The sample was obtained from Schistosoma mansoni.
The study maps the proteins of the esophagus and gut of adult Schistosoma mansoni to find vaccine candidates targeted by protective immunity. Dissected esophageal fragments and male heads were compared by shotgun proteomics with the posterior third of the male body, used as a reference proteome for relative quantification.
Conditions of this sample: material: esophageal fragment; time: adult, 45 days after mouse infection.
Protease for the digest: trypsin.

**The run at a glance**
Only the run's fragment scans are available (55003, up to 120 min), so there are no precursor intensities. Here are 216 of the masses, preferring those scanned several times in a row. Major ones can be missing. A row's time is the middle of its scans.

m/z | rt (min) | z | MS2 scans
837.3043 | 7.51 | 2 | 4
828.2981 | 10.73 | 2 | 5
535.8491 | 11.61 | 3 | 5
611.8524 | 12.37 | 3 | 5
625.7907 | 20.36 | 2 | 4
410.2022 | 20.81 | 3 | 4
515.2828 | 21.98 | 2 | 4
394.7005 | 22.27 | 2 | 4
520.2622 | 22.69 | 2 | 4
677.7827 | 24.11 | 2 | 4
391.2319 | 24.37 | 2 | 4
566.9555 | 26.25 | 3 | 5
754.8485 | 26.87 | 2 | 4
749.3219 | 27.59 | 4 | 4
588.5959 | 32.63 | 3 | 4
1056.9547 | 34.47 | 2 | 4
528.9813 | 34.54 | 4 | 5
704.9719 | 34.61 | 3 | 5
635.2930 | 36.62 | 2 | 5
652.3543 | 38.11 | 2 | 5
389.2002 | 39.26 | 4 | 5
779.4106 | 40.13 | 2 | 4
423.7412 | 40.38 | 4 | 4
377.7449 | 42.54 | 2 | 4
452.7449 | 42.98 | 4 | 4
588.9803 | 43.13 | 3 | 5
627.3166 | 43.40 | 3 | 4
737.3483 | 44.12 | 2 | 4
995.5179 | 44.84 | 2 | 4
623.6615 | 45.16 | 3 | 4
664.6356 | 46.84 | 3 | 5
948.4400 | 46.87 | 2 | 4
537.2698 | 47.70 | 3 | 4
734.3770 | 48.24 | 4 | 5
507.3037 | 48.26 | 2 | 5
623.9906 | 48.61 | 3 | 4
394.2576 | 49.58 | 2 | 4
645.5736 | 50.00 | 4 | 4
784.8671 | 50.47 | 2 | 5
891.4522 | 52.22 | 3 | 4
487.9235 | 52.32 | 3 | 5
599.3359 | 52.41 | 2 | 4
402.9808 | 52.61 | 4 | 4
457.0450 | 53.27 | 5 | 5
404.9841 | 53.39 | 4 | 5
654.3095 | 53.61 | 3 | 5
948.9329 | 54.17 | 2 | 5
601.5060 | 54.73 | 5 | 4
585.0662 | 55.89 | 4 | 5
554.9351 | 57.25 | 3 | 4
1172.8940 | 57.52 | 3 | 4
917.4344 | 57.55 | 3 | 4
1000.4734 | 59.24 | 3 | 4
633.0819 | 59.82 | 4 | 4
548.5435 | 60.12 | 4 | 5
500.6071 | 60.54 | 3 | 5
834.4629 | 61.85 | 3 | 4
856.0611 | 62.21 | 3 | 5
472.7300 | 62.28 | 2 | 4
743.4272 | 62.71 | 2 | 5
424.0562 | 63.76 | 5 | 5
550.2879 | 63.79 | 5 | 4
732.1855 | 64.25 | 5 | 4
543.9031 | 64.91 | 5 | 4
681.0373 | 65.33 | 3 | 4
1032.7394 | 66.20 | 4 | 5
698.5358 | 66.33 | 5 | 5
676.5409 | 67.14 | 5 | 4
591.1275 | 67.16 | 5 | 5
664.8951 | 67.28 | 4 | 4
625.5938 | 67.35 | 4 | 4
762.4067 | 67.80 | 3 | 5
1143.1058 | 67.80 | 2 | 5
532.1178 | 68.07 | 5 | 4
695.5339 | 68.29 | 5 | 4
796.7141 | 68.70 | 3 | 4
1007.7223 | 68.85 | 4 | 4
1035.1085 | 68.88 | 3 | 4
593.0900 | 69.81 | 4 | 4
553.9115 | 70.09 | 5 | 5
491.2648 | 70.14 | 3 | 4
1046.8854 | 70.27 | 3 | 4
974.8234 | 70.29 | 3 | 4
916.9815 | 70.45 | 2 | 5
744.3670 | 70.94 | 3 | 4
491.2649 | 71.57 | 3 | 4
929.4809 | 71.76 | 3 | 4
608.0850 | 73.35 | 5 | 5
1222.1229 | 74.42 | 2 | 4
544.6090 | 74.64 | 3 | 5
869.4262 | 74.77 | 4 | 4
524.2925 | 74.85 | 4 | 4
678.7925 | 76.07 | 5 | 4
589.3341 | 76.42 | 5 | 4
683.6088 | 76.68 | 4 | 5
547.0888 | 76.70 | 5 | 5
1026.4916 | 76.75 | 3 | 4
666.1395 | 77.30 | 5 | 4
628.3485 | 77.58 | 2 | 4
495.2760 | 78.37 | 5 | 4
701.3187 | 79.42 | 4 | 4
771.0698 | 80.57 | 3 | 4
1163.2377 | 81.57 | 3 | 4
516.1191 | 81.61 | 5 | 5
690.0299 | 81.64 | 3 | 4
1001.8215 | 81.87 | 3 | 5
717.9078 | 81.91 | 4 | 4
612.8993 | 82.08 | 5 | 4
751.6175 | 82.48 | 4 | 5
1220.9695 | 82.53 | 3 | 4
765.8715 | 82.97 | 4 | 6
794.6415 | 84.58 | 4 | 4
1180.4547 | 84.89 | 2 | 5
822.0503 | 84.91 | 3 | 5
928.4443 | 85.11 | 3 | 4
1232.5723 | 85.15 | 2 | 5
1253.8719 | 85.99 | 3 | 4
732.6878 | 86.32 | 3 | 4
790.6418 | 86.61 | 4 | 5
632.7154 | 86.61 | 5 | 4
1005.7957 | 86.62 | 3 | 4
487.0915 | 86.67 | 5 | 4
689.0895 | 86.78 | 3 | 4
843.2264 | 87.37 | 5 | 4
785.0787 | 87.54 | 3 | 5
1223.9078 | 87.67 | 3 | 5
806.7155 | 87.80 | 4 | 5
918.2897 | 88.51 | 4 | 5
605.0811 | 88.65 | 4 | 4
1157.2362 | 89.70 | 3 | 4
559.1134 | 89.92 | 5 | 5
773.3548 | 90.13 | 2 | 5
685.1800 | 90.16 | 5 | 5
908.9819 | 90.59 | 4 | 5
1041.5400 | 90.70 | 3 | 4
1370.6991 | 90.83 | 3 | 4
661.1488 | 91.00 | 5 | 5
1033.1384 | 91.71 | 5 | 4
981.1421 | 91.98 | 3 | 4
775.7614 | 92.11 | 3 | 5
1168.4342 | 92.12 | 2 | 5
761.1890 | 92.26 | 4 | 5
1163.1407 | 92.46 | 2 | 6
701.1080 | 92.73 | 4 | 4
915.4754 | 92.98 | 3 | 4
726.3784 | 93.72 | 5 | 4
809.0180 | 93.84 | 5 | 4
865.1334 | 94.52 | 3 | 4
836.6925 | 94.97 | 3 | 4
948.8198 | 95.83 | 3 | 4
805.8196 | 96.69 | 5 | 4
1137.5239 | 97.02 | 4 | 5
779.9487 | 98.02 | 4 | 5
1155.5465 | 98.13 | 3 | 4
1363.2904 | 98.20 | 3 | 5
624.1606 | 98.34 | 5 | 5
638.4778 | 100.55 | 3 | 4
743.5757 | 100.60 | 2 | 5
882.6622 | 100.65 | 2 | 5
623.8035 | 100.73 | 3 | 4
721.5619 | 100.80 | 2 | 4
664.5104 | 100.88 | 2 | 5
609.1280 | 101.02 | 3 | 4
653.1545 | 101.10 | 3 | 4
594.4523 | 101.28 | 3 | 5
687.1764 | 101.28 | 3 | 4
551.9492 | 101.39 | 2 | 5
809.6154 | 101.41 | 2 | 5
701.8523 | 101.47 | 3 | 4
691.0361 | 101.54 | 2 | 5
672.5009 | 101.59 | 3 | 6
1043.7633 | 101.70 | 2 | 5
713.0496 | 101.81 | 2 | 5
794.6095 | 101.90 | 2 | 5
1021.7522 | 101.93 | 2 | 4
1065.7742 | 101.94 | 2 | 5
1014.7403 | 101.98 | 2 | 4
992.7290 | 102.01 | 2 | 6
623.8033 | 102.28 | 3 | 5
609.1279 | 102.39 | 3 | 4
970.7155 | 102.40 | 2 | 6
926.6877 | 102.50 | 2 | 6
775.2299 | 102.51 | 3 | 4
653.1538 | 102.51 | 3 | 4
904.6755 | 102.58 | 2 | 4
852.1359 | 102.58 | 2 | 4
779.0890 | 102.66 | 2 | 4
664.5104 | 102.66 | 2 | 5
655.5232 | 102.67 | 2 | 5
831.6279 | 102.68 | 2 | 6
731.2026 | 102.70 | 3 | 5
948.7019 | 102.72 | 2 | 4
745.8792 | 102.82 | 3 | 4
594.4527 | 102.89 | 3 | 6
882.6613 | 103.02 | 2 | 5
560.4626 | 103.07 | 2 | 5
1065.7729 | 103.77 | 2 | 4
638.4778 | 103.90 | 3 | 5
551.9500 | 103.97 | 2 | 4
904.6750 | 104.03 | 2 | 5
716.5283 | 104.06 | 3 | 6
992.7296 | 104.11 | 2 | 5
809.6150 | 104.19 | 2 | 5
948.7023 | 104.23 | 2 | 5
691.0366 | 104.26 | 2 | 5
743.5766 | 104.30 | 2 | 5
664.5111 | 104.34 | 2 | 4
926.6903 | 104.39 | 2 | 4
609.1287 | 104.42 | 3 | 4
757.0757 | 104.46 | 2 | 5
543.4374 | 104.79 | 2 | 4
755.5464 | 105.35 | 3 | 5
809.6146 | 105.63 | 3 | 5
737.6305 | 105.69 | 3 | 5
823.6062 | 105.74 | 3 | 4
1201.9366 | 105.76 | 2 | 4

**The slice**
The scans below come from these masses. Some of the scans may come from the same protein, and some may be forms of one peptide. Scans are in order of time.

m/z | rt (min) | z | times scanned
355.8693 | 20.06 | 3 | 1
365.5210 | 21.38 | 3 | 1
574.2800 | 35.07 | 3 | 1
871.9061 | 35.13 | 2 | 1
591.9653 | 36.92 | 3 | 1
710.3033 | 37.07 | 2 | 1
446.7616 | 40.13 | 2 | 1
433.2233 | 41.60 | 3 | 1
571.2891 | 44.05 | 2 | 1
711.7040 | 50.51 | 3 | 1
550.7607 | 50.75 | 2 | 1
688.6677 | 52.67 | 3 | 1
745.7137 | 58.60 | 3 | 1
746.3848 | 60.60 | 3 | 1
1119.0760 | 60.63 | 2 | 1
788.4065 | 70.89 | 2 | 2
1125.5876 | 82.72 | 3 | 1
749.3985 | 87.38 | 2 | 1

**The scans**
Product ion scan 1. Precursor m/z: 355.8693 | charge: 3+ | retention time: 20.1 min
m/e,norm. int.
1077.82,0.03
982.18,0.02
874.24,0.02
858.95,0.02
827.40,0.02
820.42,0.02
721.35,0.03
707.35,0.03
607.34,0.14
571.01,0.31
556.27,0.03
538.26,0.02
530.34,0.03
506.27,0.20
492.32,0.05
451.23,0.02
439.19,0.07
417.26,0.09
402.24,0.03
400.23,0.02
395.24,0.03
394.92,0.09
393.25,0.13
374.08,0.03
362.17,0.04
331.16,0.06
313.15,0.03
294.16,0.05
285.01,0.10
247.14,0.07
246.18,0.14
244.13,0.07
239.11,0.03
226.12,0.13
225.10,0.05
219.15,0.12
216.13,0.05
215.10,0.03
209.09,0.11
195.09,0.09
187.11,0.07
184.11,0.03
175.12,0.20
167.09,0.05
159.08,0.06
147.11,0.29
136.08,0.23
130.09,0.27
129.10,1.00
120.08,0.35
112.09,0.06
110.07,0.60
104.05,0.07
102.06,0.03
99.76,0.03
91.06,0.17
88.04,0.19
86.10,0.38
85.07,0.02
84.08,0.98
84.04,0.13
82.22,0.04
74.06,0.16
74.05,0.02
Putative peptide: DKSKDVFVK
Match probability: 0.99
Protein: Protein disulfide-isomerase (G4LYC3)
Peak annotations:
| m/z | ion |
|---|---|
| 74.06 | y1^2+ |
| 84.08 | immonium K-17 |
| 88.04 | a1 |
| 120.08 | immonium F |
| 129.10 | y1-18 |
| 130.09 | y1-17 |
| 147.11 | y1 |
| 216.13 | a2 |
| 226.12 | b2-18 |
| 244.13 | b2 |
| 246.18 | y2 |
| 313.15 | b3-18 |
| 331.16 | b3 |
| 362.17 | internal DVF |
| 393.25 | y3 |
| 492.32 | y4 |
| 556.27 | b5-18 |
| 607.34 | y5 |
| 820.42 | b7 |

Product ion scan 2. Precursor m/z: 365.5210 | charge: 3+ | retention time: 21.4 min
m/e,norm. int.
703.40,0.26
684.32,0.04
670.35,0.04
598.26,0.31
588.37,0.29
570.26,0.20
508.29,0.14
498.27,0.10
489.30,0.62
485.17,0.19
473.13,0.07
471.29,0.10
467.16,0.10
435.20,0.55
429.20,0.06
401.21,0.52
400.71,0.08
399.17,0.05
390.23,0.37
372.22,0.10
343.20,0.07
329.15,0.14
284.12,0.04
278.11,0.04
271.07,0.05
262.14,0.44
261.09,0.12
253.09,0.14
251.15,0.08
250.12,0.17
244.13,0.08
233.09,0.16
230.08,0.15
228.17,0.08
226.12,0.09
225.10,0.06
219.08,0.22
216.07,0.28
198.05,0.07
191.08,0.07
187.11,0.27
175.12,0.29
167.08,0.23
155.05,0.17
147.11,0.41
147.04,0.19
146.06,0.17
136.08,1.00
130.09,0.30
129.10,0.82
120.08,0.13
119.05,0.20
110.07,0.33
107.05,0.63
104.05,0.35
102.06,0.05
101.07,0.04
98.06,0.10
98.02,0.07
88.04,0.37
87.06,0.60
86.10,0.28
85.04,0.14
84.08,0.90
Putative peptide: NYNDVVKDK
Match probability: 0.99
Protein: Protein disulfide-isomerase (G4LYC3)
Peak annotations:
| m/z | ion |
|---|---|
| 84.08 | immonium K-17 |
| 87.06 | a1 |
| 88.04 | immonium D |
| 129.10 | y1-18 |
| 130.09 | y1-17 |
| 136.08 | immonium Y |
| 147.11 | y1 |
| 187.11 | y3-17^2+ |
| 244.13 | y2-18 |
| 250.12 | a2 |
| 261.09 | b2-17 |
| 262.14 | y2 |
| 278.11 | b2 |
| 329.15 | internal NDV |
| 343.20 | y6-18^2+ |
| 372.22 | y3-18 |
| 390.23 | y3 |
| 400.71 | y7-17^2+ |
| 471.29 | y4-18 |
| 489.30 | y4 |
| 588.37 | y5 |
| 703.40 | y6 |
Probably mixed in: YRDYPPER [z=3] - y1 175.12, y3 401.21, b3 435.20, y4 498.27, b4 598.26

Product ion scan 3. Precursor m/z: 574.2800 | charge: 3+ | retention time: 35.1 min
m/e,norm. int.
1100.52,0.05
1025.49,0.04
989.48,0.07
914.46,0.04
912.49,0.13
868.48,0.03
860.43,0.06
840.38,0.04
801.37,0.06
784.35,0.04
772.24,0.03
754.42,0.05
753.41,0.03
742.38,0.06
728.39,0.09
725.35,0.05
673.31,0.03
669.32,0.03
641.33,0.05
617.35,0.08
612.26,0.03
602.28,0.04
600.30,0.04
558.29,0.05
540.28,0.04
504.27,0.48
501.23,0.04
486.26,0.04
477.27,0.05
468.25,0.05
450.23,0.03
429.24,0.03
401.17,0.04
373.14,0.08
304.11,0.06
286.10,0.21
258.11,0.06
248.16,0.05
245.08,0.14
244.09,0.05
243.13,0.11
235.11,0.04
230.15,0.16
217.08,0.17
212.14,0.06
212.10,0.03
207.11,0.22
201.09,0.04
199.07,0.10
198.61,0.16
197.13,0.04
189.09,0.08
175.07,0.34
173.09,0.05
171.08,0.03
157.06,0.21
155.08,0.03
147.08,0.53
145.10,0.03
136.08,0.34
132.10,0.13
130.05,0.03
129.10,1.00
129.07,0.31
Putative peptide: SSEATKQEDQIKDEL
Match probability: 0.99
Protein: Protein disulfide-isomerase (G4LYC3)
Peak annotations:
| m/z | ion |
|---|---|
| 132.10 | y1 |
| 147.08 | a2 |
| 157.06 | b2-18 |
| 175.07 | b2 |
| 243.13 | y2-18 |
| 286.10 | b3-18 |
| 304.11 | b3 |
| 373.14 | internal QED |
| 429.24 | internal ATKQ |
| 486.26 | y4-18 |
| 501.23 | internal KQED |
| 504.27 | y4 |
| 617.35 | y5 |
| 728.39 | y6-17 |
| 860.43 | y7 |
| 989.48 | y8 |
| 1100.52 | y9-17 |

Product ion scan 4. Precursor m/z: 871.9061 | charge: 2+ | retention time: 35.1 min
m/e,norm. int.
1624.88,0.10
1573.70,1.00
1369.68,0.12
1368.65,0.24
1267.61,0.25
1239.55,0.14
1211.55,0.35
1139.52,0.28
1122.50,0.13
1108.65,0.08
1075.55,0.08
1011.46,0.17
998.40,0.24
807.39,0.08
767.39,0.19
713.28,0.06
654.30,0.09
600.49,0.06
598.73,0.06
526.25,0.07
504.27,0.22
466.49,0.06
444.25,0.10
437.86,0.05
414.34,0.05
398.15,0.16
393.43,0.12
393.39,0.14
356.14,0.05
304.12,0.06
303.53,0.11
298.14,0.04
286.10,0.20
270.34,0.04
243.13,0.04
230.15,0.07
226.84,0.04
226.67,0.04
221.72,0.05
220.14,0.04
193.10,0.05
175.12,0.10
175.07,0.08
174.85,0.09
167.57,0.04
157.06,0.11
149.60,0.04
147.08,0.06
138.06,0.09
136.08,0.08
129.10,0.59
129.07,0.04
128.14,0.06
Compared with scan 3, the neutral mass is about 21.98 Da heavier. Recurring here: scan 3's b2 and b3. Shifted by that mass: scan 3's y4 to 526.25, y8 to 1011.46.
Putative peptide: SSEATKQEDQIKDEL with a sodium ion in place of a proton (+21.982 Da); the site is not settled
Match probability: 0.90
Protein: Protein disulfide-isomerase (G4LYC3)
Peak annotations:
| m/z | ion |
|---|---|
| 147.08 | a2 |
| 157.06 | b2-18 |
| 175.07 | b2 |
| 243.13 | y2-18 |
| 286.10 | b3-18 |
| 304.12 | b3 |
| 398.15 | y3 |
| 526.25 | y4 |
| 767.39 | y6 |
| 1011.46 | y8 |
| 1122.50 | y9-17 |
| 1139.52 | y9 |
| 1267.61 | y10 |
| 1368.65 | y11 |

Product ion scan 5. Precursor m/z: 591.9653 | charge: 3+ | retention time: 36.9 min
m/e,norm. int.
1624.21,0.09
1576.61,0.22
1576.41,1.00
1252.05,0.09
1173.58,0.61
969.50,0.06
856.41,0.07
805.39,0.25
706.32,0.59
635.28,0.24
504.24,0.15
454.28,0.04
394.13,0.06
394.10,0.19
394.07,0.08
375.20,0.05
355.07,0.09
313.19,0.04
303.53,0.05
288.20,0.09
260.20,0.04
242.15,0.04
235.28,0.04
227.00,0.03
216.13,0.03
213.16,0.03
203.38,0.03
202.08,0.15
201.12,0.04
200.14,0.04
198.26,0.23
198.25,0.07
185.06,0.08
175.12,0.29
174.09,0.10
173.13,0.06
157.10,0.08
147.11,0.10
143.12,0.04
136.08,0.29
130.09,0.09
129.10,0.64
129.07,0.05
Putative peptide: NSSPSKPSALVAMEAER
Match probability: 0.99
Protein: Endoplasmic reticulum lectin 1 (A0A5K4EQW6)
Peak annotations:
| m/z | ion |
|---|---|
| 174.09 | a2 |
| 175.12 | y1 |
| 185.06 | b2-17 |
| 202.08 | b2 |
| 313.19 | internal PSK |
| 375.20 | y3 |
| 504.24 | y4 |
| 635.28 | y5 |
| 706.32 | y6 |
| 805.39 | y7 |
| 856.41 | b9 |
| 969.50 | b10 |
| 1173.58 | y11 |

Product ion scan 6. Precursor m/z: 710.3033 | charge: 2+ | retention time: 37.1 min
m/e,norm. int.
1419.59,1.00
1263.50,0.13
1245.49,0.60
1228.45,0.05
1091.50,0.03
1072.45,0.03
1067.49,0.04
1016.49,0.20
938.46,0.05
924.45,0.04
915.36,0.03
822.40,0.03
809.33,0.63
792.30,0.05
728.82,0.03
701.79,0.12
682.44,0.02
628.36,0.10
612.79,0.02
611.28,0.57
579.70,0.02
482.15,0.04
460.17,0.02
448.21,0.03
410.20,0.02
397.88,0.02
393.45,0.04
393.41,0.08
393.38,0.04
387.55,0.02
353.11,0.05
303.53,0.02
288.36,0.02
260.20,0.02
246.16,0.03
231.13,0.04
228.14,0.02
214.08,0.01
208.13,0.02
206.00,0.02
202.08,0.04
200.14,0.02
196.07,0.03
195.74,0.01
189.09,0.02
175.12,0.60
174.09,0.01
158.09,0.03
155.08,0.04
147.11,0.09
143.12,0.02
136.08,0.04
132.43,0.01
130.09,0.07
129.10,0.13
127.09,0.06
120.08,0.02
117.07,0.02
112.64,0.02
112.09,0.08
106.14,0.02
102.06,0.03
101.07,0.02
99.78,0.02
Putative peptide: NSEEVIDYTGDR + a sodium ion in place of a proton (+21.982 Da) (site open)
Match probability: 0.90
Protein: Protein disulfide-isomerase (G4LYC3)
Peak annotations:
| m/z | ion |
|---|---|
| 102.06 | immonium E |
| 112.09 | immonium R-17 |
| 136.08 | immonium Y |
| 158.09 | y1-17 |
| 174.09 | a2 |
| 175.12 | y1 |
| 202.08 | b2 |
| 353.11 | b3 |
| 448.21 | y4 |
| 482.15 | b4 |
| 611.28 | y5 |
| 701.79 | precursor-17^2+ |
| 792.30 | b7-17 |
| 809.33 | b7 |
| 938.46 | y8 |
| 1067.49 | y9 |
| 1228.45 | b11-17 |
| 1245.49 | b11 |
| 1419.59 | precursor |

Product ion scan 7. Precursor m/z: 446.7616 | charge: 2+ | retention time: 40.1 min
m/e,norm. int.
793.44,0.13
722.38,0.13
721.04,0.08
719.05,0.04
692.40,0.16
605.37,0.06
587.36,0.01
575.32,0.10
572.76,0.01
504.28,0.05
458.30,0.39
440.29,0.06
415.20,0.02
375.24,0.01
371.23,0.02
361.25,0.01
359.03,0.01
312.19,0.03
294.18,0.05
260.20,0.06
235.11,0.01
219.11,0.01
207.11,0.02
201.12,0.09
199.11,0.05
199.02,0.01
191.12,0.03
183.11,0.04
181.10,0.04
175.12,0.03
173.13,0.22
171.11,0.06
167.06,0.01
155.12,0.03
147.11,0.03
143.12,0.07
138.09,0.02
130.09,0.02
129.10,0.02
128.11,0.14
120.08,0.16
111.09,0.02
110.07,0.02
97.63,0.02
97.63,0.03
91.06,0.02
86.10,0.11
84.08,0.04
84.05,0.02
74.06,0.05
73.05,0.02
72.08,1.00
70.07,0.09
Putative peptide: VTSFPTLK
Match probability: 0.99
Protein: Protein disulfide-isomerase (G4LYC3)
Peak annotations:
| m/z | ion |
|---|---|
| 70.07 | immonium P |
| 72.08 | immonium V |
| 74.06 | immonium T |
| 84.08 | immonium K-17 |
| 86.10 | immonium L/I |
| 120.08 | immonium F |
| 129.10 | y1-18 |
| 130.09 | y1-17 |
| 147.11 | y1 |
| 171.11 | internal PT-28 |
| 173.13 | a2 |
| 181.10 | internal PT-18 |
| 183.11 | b2-18 |
| 199.11 | internal PT |
| 201.12 | b2 |
| 207.11 | internal SF-28 |
| 235.11 | internal SF |
| 260.20 | y2 |
| 294.18 | y5-18^2+ |
| 312.19 | internal PTL |
| 361.25 | y3 |
| 440.29 | y4-18 |
| 458.30 | y4 |
| 587.36 | y5-18 |
| 605.37 | y5 |
| 692.40 | y6 |
| 793.44 | y7 |

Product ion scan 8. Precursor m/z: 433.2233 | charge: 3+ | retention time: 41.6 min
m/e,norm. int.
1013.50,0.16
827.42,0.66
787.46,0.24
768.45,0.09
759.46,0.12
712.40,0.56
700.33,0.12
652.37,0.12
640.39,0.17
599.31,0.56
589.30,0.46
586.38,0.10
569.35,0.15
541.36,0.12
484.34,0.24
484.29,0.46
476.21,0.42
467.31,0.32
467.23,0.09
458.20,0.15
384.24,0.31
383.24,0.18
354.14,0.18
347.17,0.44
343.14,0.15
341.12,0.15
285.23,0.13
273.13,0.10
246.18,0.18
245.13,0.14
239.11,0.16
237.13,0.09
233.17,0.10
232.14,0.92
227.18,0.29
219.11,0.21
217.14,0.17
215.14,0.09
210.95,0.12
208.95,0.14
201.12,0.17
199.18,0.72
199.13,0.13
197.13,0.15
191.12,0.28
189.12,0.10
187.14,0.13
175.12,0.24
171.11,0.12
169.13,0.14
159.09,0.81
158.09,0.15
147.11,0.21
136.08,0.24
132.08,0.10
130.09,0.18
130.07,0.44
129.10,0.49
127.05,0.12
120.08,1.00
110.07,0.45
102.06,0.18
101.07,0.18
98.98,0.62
Putative peptide: LGNWDLDTHVK
Match probability: 0.99
Protein: Endoplasmic reticulum lectin 1 (A0A5K4EQW6)
Peak annotations:
| m/z | ion |
|---|---|
| 110.07 | immonium H |
| 129.10 | y1-18 |
| 130.09 | y1-17 |
| 147.11 | y1 |
| 159.09 | immonium W |
| 171.11 | b2 |
| 246.18 | y2 |
| 354.14 | internal DTH |
| 383.24 | y3 |
| 467.23 | internal LDTH |
| 484.29 | y4 |
| 599.31 | y5 |
| 712.40 | y6 |
| 827.42 | y7 |
| 1013.50 | y8 |

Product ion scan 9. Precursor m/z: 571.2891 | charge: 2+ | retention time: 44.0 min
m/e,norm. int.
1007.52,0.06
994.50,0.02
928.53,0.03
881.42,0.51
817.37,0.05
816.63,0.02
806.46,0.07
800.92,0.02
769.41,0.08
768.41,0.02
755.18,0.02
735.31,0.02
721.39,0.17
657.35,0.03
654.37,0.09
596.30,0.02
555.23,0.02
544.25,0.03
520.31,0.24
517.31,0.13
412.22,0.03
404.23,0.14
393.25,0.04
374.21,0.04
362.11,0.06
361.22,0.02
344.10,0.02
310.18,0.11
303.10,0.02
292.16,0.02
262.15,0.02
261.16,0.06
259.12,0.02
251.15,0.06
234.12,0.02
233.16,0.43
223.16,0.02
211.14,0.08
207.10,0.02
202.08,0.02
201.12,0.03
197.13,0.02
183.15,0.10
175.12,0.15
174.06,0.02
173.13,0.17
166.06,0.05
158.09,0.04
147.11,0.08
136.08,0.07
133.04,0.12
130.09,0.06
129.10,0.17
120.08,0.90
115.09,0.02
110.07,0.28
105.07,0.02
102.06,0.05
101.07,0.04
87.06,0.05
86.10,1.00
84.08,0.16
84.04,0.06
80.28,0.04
Putative peptide: FLC[Carbamidomethyl]SNPLYK
Match probability: 0.99
Protein: Endoplasmic reticulum lectin 1 (A0A5K4EQW6)
Peak annotations:
| m/z | ion |
|---|---|
| 84.08 | immonium K-17 |
| 86.10 | immonium L/I |
| 87.06 | immonium N |
| 120.08 | immonium F |
| 129.10 | y1-18 |
| 130.09 | y1-17 |
| 133.04 | immonium C(cam) |
| 136.08 | immonium Y |
| 147.11 | y1 |
| 183.15 | internal PL-28 |
| 202.08 | internal SN |
| 211.14 | internal PL |
| 233.16 | a2 |
| 261.16 | b2 |
| 292.16 | y2-18 |
| 310.18 | y2 |
| 344.10 | internal C[Carbamidomethyl]SN-18 |
| 362.11 | internal C[Carbamidomethyl]SN |
| 374.21 | internal PLY |
| 412.22 | internal SNPL |
| 520.31 | y4 |
| 721.39 | y6 |
| 881.42 | y7 |
| 994.50 | y8 |

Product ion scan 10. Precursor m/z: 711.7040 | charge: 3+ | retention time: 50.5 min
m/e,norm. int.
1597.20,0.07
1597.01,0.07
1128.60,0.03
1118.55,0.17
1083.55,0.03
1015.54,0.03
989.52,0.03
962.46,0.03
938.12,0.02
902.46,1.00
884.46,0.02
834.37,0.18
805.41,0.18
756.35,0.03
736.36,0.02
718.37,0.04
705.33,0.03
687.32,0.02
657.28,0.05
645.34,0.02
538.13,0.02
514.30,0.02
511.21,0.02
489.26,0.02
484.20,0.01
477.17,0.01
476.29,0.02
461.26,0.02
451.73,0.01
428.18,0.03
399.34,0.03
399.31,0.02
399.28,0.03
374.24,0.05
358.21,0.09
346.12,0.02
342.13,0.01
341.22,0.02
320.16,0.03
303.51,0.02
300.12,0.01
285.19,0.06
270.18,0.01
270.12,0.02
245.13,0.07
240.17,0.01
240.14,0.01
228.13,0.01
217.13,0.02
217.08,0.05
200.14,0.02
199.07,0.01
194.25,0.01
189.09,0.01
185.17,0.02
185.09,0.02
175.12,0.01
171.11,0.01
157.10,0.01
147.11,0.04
Putative peptide: [Carbamidomethyl]-VKPFLMSEEIPSDQTGAVK
Match probability: 0.85
Protein: Protein disulfide-isomerase (G4LYC3)
Peak annotations:
| m/z | ion |
|---|---|
| 147.11 | y1 |
| 157.10 | b1 |
| 171.11 | internal AV |
| 185.09 | internal PS |
| 189.09 | internal SE-28 |
| 199.07 | internal SE-18 |
| 217.08 | internal SE |
| 217.13 | internal PF-28 |
| 228.13 | internal GAV |
| 245.13 | internal PF |
| 285.19 | b2 |
| 300.12 | internal PSD |
| 346.12 | internal SEE |
| 358.21 | internal PFL |
| 374.24 | y4 |
| 428.18 | internal PSDQ |
| 451.73 | y9^2+ |
| 477.17 | internal MSEE |
| 489.26 | internal PFLM |
| 705.33 | internal PFLMSE |
| 718.37 | y7 |
| 805.41 | y8 |
| 902.46 | y9 |
| 989.52 | b8 |
| 1015.54 | y10 |
| 1118.55 | b9 |

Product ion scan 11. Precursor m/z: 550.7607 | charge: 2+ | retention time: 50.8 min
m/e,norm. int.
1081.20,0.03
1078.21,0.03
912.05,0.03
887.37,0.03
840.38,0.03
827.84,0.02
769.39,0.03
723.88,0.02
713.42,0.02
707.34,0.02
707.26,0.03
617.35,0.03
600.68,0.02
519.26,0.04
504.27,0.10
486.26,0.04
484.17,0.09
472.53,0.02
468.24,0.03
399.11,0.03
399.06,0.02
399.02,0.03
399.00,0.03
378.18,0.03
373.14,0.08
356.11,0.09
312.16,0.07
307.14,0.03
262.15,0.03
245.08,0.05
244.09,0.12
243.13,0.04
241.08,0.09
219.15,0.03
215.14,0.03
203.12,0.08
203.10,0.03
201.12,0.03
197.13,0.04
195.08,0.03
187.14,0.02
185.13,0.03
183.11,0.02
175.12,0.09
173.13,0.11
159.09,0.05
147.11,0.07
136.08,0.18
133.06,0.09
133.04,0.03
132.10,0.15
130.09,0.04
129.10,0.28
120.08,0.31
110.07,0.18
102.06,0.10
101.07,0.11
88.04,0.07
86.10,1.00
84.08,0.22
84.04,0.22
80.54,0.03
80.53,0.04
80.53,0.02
Relative to scan 3, this peptide measures about 620.31 Da lighter. The peaks in common include that scan's y1, y4 and y5.
Putative peptide: [Gln->pyro-Glu]-QEDQIKDEL
Match probability: 0.99
Protein: Protein disulfide-isomerase (G4LYC3)
Peak annotations:
| m/z | ion |
|---|---|
| 84.04 | a1 |
| 84.08 | immonium K-17 |
| 86.10 | immonium L/I |
| 88.04 | immonium D |
| 101.07 | immonium Q |
| 102.06 | immonium E |
| 132.10 | y1 |
| 241.08 | b2 |
| 243.13 | y2-18 |
| 356.11 | b3 |
| 373.14 | internal EDQ |
| 484.17 | b4 |
| 486.26 | y4-18 |
| 504.27 | y4 |
| 617.35 | y5 |
| 707.34 | b6-18 |
| 840.38 | b7 |

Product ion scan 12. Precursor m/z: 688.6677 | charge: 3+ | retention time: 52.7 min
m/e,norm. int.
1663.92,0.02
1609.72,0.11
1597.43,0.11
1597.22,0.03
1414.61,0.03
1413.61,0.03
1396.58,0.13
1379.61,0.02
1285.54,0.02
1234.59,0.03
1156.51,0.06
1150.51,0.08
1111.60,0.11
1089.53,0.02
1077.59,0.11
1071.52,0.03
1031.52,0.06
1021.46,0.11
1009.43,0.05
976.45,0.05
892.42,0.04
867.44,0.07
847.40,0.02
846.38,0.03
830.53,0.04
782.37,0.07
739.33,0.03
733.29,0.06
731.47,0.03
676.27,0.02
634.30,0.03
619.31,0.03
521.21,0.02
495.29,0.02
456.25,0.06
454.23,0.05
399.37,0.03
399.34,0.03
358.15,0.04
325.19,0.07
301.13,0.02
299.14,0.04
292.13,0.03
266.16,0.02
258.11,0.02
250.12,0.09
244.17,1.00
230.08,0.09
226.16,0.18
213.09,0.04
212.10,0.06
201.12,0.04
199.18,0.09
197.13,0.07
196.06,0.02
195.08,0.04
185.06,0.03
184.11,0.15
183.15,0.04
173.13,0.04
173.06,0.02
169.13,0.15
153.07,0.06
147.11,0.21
Putative peptide: NPPVQEFYLGHYYPDPK
Match probability: 0.99
Protein: Endoplasmic reticulum lectin 1 (A0A5K4EQW6)
Peak annotations:
| m/z | ion |
|---|---|
| 147.11 | y1 |
| 184.11 | a2 |
| 195.08 | b2-17 |
| 212.10 | b2 |
| 226.16 | y2-18 |
| 244.17 | y2 |
| 292.13 | b3-17 |
| 325.19 | internal PVQ |
| 358.15 | internal GHY |
| 454.23 | internal PVQE |
| 456.25 | y4 |
| 521.21 | internal GHYY |
| 619.31 | y5 |
| 782.37 | y6 |
| 976.45 | y8 |
| 1071.52 | b9-17 |
| 1089.53 | y9 |
| 1234.59 | y10-18 |

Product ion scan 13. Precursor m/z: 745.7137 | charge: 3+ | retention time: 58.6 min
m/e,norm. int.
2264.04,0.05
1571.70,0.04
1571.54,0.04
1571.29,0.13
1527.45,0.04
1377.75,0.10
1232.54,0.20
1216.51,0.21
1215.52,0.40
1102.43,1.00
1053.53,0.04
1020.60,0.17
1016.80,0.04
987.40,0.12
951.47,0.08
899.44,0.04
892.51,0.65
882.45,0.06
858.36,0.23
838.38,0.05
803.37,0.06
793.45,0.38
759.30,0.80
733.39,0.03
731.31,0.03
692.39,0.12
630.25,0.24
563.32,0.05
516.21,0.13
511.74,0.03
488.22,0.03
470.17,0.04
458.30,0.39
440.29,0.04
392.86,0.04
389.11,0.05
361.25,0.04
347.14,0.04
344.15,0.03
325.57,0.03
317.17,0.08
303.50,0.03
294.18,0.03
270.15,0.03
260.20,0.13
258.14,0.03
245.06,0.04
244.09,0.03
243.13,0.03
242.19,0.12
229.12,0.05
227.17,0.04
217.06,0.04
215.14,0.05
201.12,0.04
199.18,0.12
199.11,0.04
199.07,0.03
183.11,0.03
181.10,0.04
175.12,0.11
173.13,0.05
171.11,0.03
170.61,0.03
Relative to scan 7, this peptide measures about 1342.61 Da heavier. The peaks in common include that scan's y2, y3, y4, y6 and y7.
Putative peptide: M[Oxidation]D[Dehydrated]ATVNEVEDLKVTSFPTLK
Match probability: 0.70
Not ruled out: M[Oxidation]DAT[Dehydrated]VNEVEDLKVTSFPTLK (0.15)
Too few site-determining ions to place the modification firmly.
Protein: Protein disulfide-isomerase (G4LYC3)
Peak annotations for the first candidate:
| m/z | ion |
|---|---|
| 171.11 | internal PT-28 |
| 173.13 | internal TV-28 |
| 181.10 | internal PT-18 |
| 183.11 | internal TV-18 |
| 199.11 | internal PT |
| 201.12 | internal TV |
| 215.14 | internal TL |
| 217.06 | a2 |
| 229.12 | internal EV |
| 242.19 | y2-18 |
| 244.09 | internal NE |
| 245.06 | b2 |
| 260.20 | y2 |
| 294.18 | y5-18^2+ |
| 344.15 | internal VED |
| 361.25 | y3 |
| 440.29 | y4-18 |
| 458.30 | y4 |
| 488.22 | a5 |
| 516.21 | b5 |
| 630.25 | b6 |
| 692.39 | y6 |
| 759.30 | b7 |
| 793.45 | y7 |
| 858.36 | b8 |
| 892.51 | y8 |
| 987.40 | b9 |
| 1020.60 | y9 |
| 1102.43 | b10 |
| 1215.52 | b11 |
| 1377.75 | y12 |

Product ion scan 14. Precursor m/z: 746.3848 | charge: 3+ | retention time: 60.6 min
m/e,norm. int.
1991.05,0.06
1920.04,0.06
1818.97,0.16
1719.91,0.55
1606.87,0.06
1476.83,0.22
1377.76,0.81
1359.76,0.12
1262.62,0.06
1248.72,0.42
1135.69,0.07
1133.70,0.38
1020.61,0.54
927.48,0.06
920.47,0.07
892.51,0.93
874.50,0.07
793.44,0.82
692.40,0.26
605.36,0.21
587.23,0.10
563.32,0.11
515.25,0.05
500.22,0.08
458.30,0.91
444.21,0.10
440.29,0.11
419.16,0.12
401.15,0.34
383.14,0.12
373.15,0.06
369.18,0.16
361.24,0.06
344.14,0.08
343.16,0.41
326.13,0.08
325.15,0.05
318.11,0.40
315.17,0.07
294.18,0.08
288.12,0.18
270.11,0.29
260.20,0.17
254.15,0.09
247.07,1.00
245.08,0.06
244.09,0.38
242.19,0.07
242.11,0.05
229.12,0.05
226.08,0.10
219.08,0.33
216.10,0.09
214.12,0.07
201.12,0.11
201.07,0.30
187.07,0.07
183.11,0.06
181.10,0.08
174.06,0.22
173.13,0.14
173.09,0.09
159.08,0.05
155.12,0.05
Against scan 7, this peptide measures about 1344.62 Da heavier. Recurring here: scan 7's y2, y3, y4, y5, y6 and y7.
Putative peptide: MDATVNEVEDLKVTSFPTLK
Match probability: 0.99
Protein: Protein disulfide-isomerase (G4LYC3)
Peak annotations:
| m/z | ion |
|---|---|
| 159.08 | internal DA-28 |
| 173.09 | internal AT |
| 173.13 | internal TV-28 |
| 183.11 | internal TV-18 |
| 187.07 | internal DA |
| 201.12 | internal TV |
| 214.12 | internal VN |
| 216.10 | internal NE-28 |
| 219.08 | a2 |
| 226.08 | internal NE-18 |
| 229.12 | internal EV |
| 242.19 | y2-18 |
| 244.09 | internal NE |
| 245.08 | internal ED |
| 247.07 | b2 |
| 260.20 | y2 |
| 270.11 | internal DAT-18 |
| 288.12 | internal DAT |
| 294.18 | y5-18^2+ |
| 315.17 | internal TVN |
| 318.11 | b3 |
| 325.15 | internal VNE-18 |
| 326.13 | internal VED-18 |
| 343.16 | internal VNE |
| 344.14 | internal VED |
| 361.24 | y3 |
| 401.15 | b4-18 |
| 419.16 | b4 |
| 440.29 | y4-18 |
| 444.21 | internal TVNE |
| 458.30 | y4 |
| 500.22 | b5-18 |
| 605.36 | y5 |
| 692.40 | y6 |
| 793.44 | y7 |
| 874.50 | y8-18 |
| 892.51 | y8 |
| 1020.61 | y9 |
| 1133.70 | y10 |
| 1248.72 | y11 |
| 1359.76 | y12-18 |
| 1377.76 | y12 |
| 1476.83 | y13 |
| 1719.91 | y15 |
| 1920.04 | y17 |
| 1991.05 | y18 |

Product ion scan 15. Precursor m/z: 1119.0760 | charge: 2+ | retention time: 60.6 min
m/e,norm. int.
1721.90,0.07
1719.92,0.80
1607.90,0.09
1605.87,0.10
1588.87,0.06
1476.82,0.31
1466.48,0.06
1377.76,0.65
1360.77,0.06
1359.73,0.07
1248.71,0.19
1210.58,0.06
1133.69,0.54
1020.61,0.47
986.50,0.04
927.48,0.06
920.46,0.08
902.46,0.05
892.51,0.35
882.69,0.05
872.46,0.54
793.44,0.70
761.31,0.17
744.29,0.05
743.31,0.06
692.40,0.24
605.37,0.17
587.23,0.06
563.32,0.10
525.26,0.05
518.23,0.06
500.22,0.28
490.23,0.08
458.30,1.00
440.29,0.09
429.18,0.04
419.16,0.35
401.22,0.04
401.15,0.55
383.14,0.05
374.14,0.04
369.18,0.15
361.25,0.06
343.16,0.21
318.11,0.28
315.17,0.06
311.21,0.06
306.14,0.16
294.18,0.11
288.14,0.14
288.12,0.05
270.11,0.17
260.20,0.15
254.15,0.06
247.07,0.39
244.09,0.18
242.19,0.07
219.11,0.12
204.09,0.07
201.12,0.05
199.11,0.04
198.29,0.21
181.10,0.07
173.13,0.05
Same neutral mass as scan 14, in a different charge state and at about the same time. The peaks in common include scan 14's y7, y8, y9, y10, y11, y12, y13 and y15.
Putative peptide: MDATVNEVEDLKVTSFPTLK
Match probability: 0.99
Protein: Protein disulfide-isomerase (G4LYC3)
Peak annotations:
| m/z | ion |
|---|---|
| 173.13 | internal TV-28 |
| 181.10 | internal PT-18 |
| 199.11 | internal PT |
| 201.12 | internal TV |
| 242.19 | y2-18 |
| 244.09 | internal NE |
| 247.07 | b2 |
| 260.20 | y2 |
| 270.11 | internal DAT-18 |
| 288.12 | internal DAT |
| 315.17 | internal TVN |
| 318.11 | b3 |
| 343.16 | internal VNE |
| 361.25 | y3 |
| 401.15 | b4-18 |
| 419.16 | b4 |
| 440.29 | y4-18 |
| 458.30 | y4 |
| 490.23 | a5 |
| 500.22 | b5-18 |
| 518.23 | b5 |
| 605.37 | y5 |
| 692.40 | y6 |
| 743.31 | b7-18 |
| 744.29 | b7-17 |
| 761.31 | b7 |
| 793.44 | y7 |
| 892.51 | y8 |
| 1020.61 | y9 |
| 1133.69 | y10 |
| 1248.71 | y11 |
| 1377.76 | y12 |
| 1476.82 | y13 |
| 1605.87 | y14 |
| 1719.92 | y15 |

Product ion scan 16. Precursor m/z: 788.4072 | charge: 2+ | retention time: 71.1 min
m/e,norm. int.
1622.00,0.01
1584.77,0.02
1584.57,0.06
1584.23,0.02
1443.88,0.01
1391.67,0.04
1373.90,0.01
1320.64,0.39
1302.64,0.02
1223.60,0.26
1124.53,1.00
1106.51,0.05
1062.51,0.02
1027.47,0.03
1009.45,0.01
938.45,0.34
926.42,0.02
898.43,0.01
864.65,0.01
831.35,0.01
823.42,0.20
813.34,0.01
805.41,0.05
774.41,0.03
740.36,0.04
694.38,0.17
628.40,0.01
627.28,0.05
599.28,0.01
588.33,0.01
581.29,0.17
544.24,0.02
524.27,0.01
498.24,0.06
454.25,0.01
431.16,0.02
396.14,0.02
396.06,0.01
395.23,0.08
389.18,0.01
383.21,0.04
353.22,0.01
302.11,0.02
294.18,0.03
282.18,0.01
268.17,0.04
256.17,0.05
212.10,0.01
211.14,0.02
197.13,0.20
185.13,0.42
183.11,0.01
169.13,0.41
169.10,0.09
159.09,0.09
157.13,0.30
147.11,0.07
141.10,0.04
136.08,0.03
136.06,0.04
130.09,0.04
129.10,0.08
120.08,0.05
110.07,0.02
Putative peptide: ALAPVWDELGETFK
Match probability: 0.99
Protein: Protein disulfide-isomerase (G4LYC3)
Peak annotations:
| m/z | ion |
|---|---|
| 120.08 | immonium F |
| 129.10 | y1-18 |
| 130.09 | y1-17 |
| 141.10 | internal AP-28 |
| 147.11 | y1 |
| 157.13 | a2 |
| 159.09 | immonium W |
| 169.10 | internal AP |
| 169.13 | internal PV-28 |
| 185.13 | b2 |
| 197.13 | internal PV |
| 256.17 | b3 |
| 268.17 | internal APV |
| 282.18 | internal LAP |
| 294.18 | y2 |
| 302.11 | internal WD |
| 353.22 | b4 |
| 383.21 | internal PVW |
| 395.23 | y3 |
| 431.16 | internal WDE |
| 454.25 | internal APVW |
| 498.24 | internal PVWD |
| 524.27 | y4 |
| 544.24 | internal WDEL |
| 581.29 | y5 |
| 627.28 | internal PVWDE |
| 694.38 | y6 |
| 740.36 | internal PVWDEL |
| 805.41 | y7-18 |
| 823.42 | y7 |
| 938.45 | y8 |
| 1106.51 | y9-18 |
| 1124.53 | y9 |
| 1223.60 | y10 |
| 1302.64 | y11-18 |
| 1320.64 | y11 |
| 1391.67 | y12 |

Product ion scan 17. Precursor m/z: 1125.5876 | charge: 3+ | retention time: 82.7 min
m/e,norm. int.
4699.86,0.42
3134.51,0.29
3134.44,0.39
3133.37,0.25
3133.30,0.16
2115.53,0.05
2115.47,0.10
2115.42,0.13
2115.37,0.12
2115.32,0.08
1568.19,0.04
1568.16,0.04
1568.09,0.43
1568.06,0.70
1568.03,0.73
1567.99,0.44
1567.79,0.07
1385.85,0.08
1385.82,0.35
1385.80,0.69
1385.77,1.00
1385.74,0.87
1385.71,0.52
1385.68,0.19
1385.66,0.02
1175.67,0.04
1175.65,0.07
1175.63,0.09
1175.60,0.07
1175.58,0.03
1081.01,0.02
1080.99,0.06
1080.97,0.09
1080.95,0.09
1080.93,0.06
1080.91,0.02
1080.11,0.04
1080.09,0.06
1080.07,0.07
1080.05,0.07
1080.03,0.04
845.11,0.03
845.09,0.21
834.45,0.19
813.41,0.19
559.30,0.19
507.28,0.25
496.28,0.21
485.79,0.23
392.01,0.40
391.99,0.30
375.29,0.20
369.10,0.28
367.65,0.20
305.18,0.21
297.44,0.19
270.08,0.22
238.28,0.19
Putative peptide: LSESIEALEDLTTTGLTSQPINNLDVLTTASK
Match probability: 0.60
Protein: TPR_REGION domain-containing protein (A0A5K4F2Z7), if the peptide is right
Peak annotations:
| m/z | ion |
|---|---|
| 305.18 | y3 |
| 507.28 | y5 |
| 834.45 | y8 |
| 1175.63 | y11 |
| 1385.77 | y13 |

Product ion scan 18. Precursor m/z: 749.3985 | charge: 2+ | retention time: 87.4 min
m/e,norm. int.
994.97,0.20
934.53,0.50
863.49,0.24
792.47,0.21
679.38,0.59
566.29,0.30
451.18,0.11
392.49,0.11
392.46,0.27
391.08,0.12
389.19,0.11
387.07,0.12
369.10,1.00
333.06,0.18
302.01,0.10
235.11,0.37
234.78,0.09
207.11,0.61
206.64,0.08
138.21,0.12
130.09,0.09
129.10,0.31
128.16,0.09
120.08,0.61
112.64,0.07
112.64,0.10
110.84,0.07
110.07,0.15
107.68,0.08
Putative peptide: SFTDLAAILSNAFK
Match probability: 0.99
Protein: Endoplasmic reticulum lectin 1 (A0A5K4EQW6)
Peak annotations:
| m/z | ion |
|---|---|
| 120.08 | immonium F |
| 129.10 | y1-18 |
| 130.09 | y1-17 |
| 207.11 | a2 |
| 235.11 | b2 |
| 451.18 | b4 |
| 566.29 | y5 |
| 679.38 | y6 |
| 792.47 | y7 |
| 934.53 | y9 |

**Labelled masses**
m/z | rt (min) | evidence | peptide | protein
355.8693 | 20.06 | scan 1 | DKSKDVFVK | Protein disulfide-isomerase (G4LYC3)
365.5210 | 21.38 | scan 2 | NYNDVVKDK | Protein disulfide-isomerase (G4LYC3)
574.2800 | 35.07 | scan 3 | SSEATKQEDQIKDEL | Protein disulfide-isomerase (G4LYC3)
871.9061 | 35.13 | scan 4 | SSEATKQEDQIKDEL plus a sodium ion in place of a proton (+21.982 Da), site not determined | Protein disulfide-isomerase (G4LYC3)
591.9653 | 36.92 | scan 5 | NSSPSKPSALVAMEAER | Endoplasmic reticulum lectin 1 (A0A5K4EQW6)
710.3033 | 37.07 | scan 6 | NSEEVIDYTGDR with a sodium ion in place of a proton (+21.982 Da) (unlocalised) | Protein disulfide-isomerase (G4LYC3)
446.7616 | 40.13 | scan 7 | VTSFPTLK | Protein disulfide-isomerase (G4LYC3)
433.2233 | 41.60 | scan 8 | LGNWDLDTHVK | Endoplasmic reticulum lectin 1 (A0A5K4EQW6)
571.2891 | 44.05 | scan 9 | FLC[Carbamidomethyl]SNPLYK | Endoplasmic reticulum lectin 1 (A0A5K4EQW6)
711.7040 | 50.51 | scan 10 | [Carbamidomethyl]-VKPFLMSEEIPSDQTGAVK | Protein disulfide-isomerase (G4LYC3)
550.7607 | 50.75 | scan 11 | [Gln->pyro-Glu]-QEDQIKDEL | Protein disulfide-isomerase (G4LYC3)
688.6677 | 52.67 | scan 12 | NPPVQEFYLGHYYPDPK | Endoplasmic reticulum lectin 1 (A0A5K4EQW6)
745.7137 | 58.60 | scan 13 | M[Oxidation]D[Dehydrated]ATVNEVEDLKVTSFPTLK (site uncertain) | Protein disulfide-isomerase (G4LYC3)
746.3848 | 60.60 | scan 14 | MDATVNEVEDLKVTSFPTLK | Protein disulfide-isomerase (G4LYC3)
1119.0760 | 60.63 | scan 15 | MDATVNEVEDLKVTSFPTLK | Protein disulfide-isomerase (G4LYC3)
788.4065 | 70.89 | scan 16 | ALAPVWDELGETFK | Protein disulfide-isomerase (G4LYC3)
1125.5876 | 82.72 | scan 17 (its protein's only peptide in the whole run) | LSESIEALEDLTTTGLTSQPINNLDVLTTASK (uncertain) | TPR_REGION domain-containing protein (A0A5K4F2Z7), if the peptide is right (rests on one peptide)
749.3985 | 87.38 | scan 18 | SFTDLAAILSNAFK | Endoplasmic reticulum lectin 1 (A0A5K4EQW6)

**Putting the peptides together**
- Scans 1, 2, 3, 4, 6, 7, 10, 11, 13, 14, 15 and 16: 9 peptides of Protein disulfide-isomerase (G4LYC3). These scans cover residues 346-364, 370-385, 396-409, 418-437, 442-453 and 468-482 of its 482 residues.
- Scans 5, 8, 9, 12 and 18: 5 peptides of Endoplasmic reticulum lectin 1 (A0A5K4EQW6). These scans cover residues 130-146, 223-231, 246-262, 269-282 and 420-430 of its 522 residues.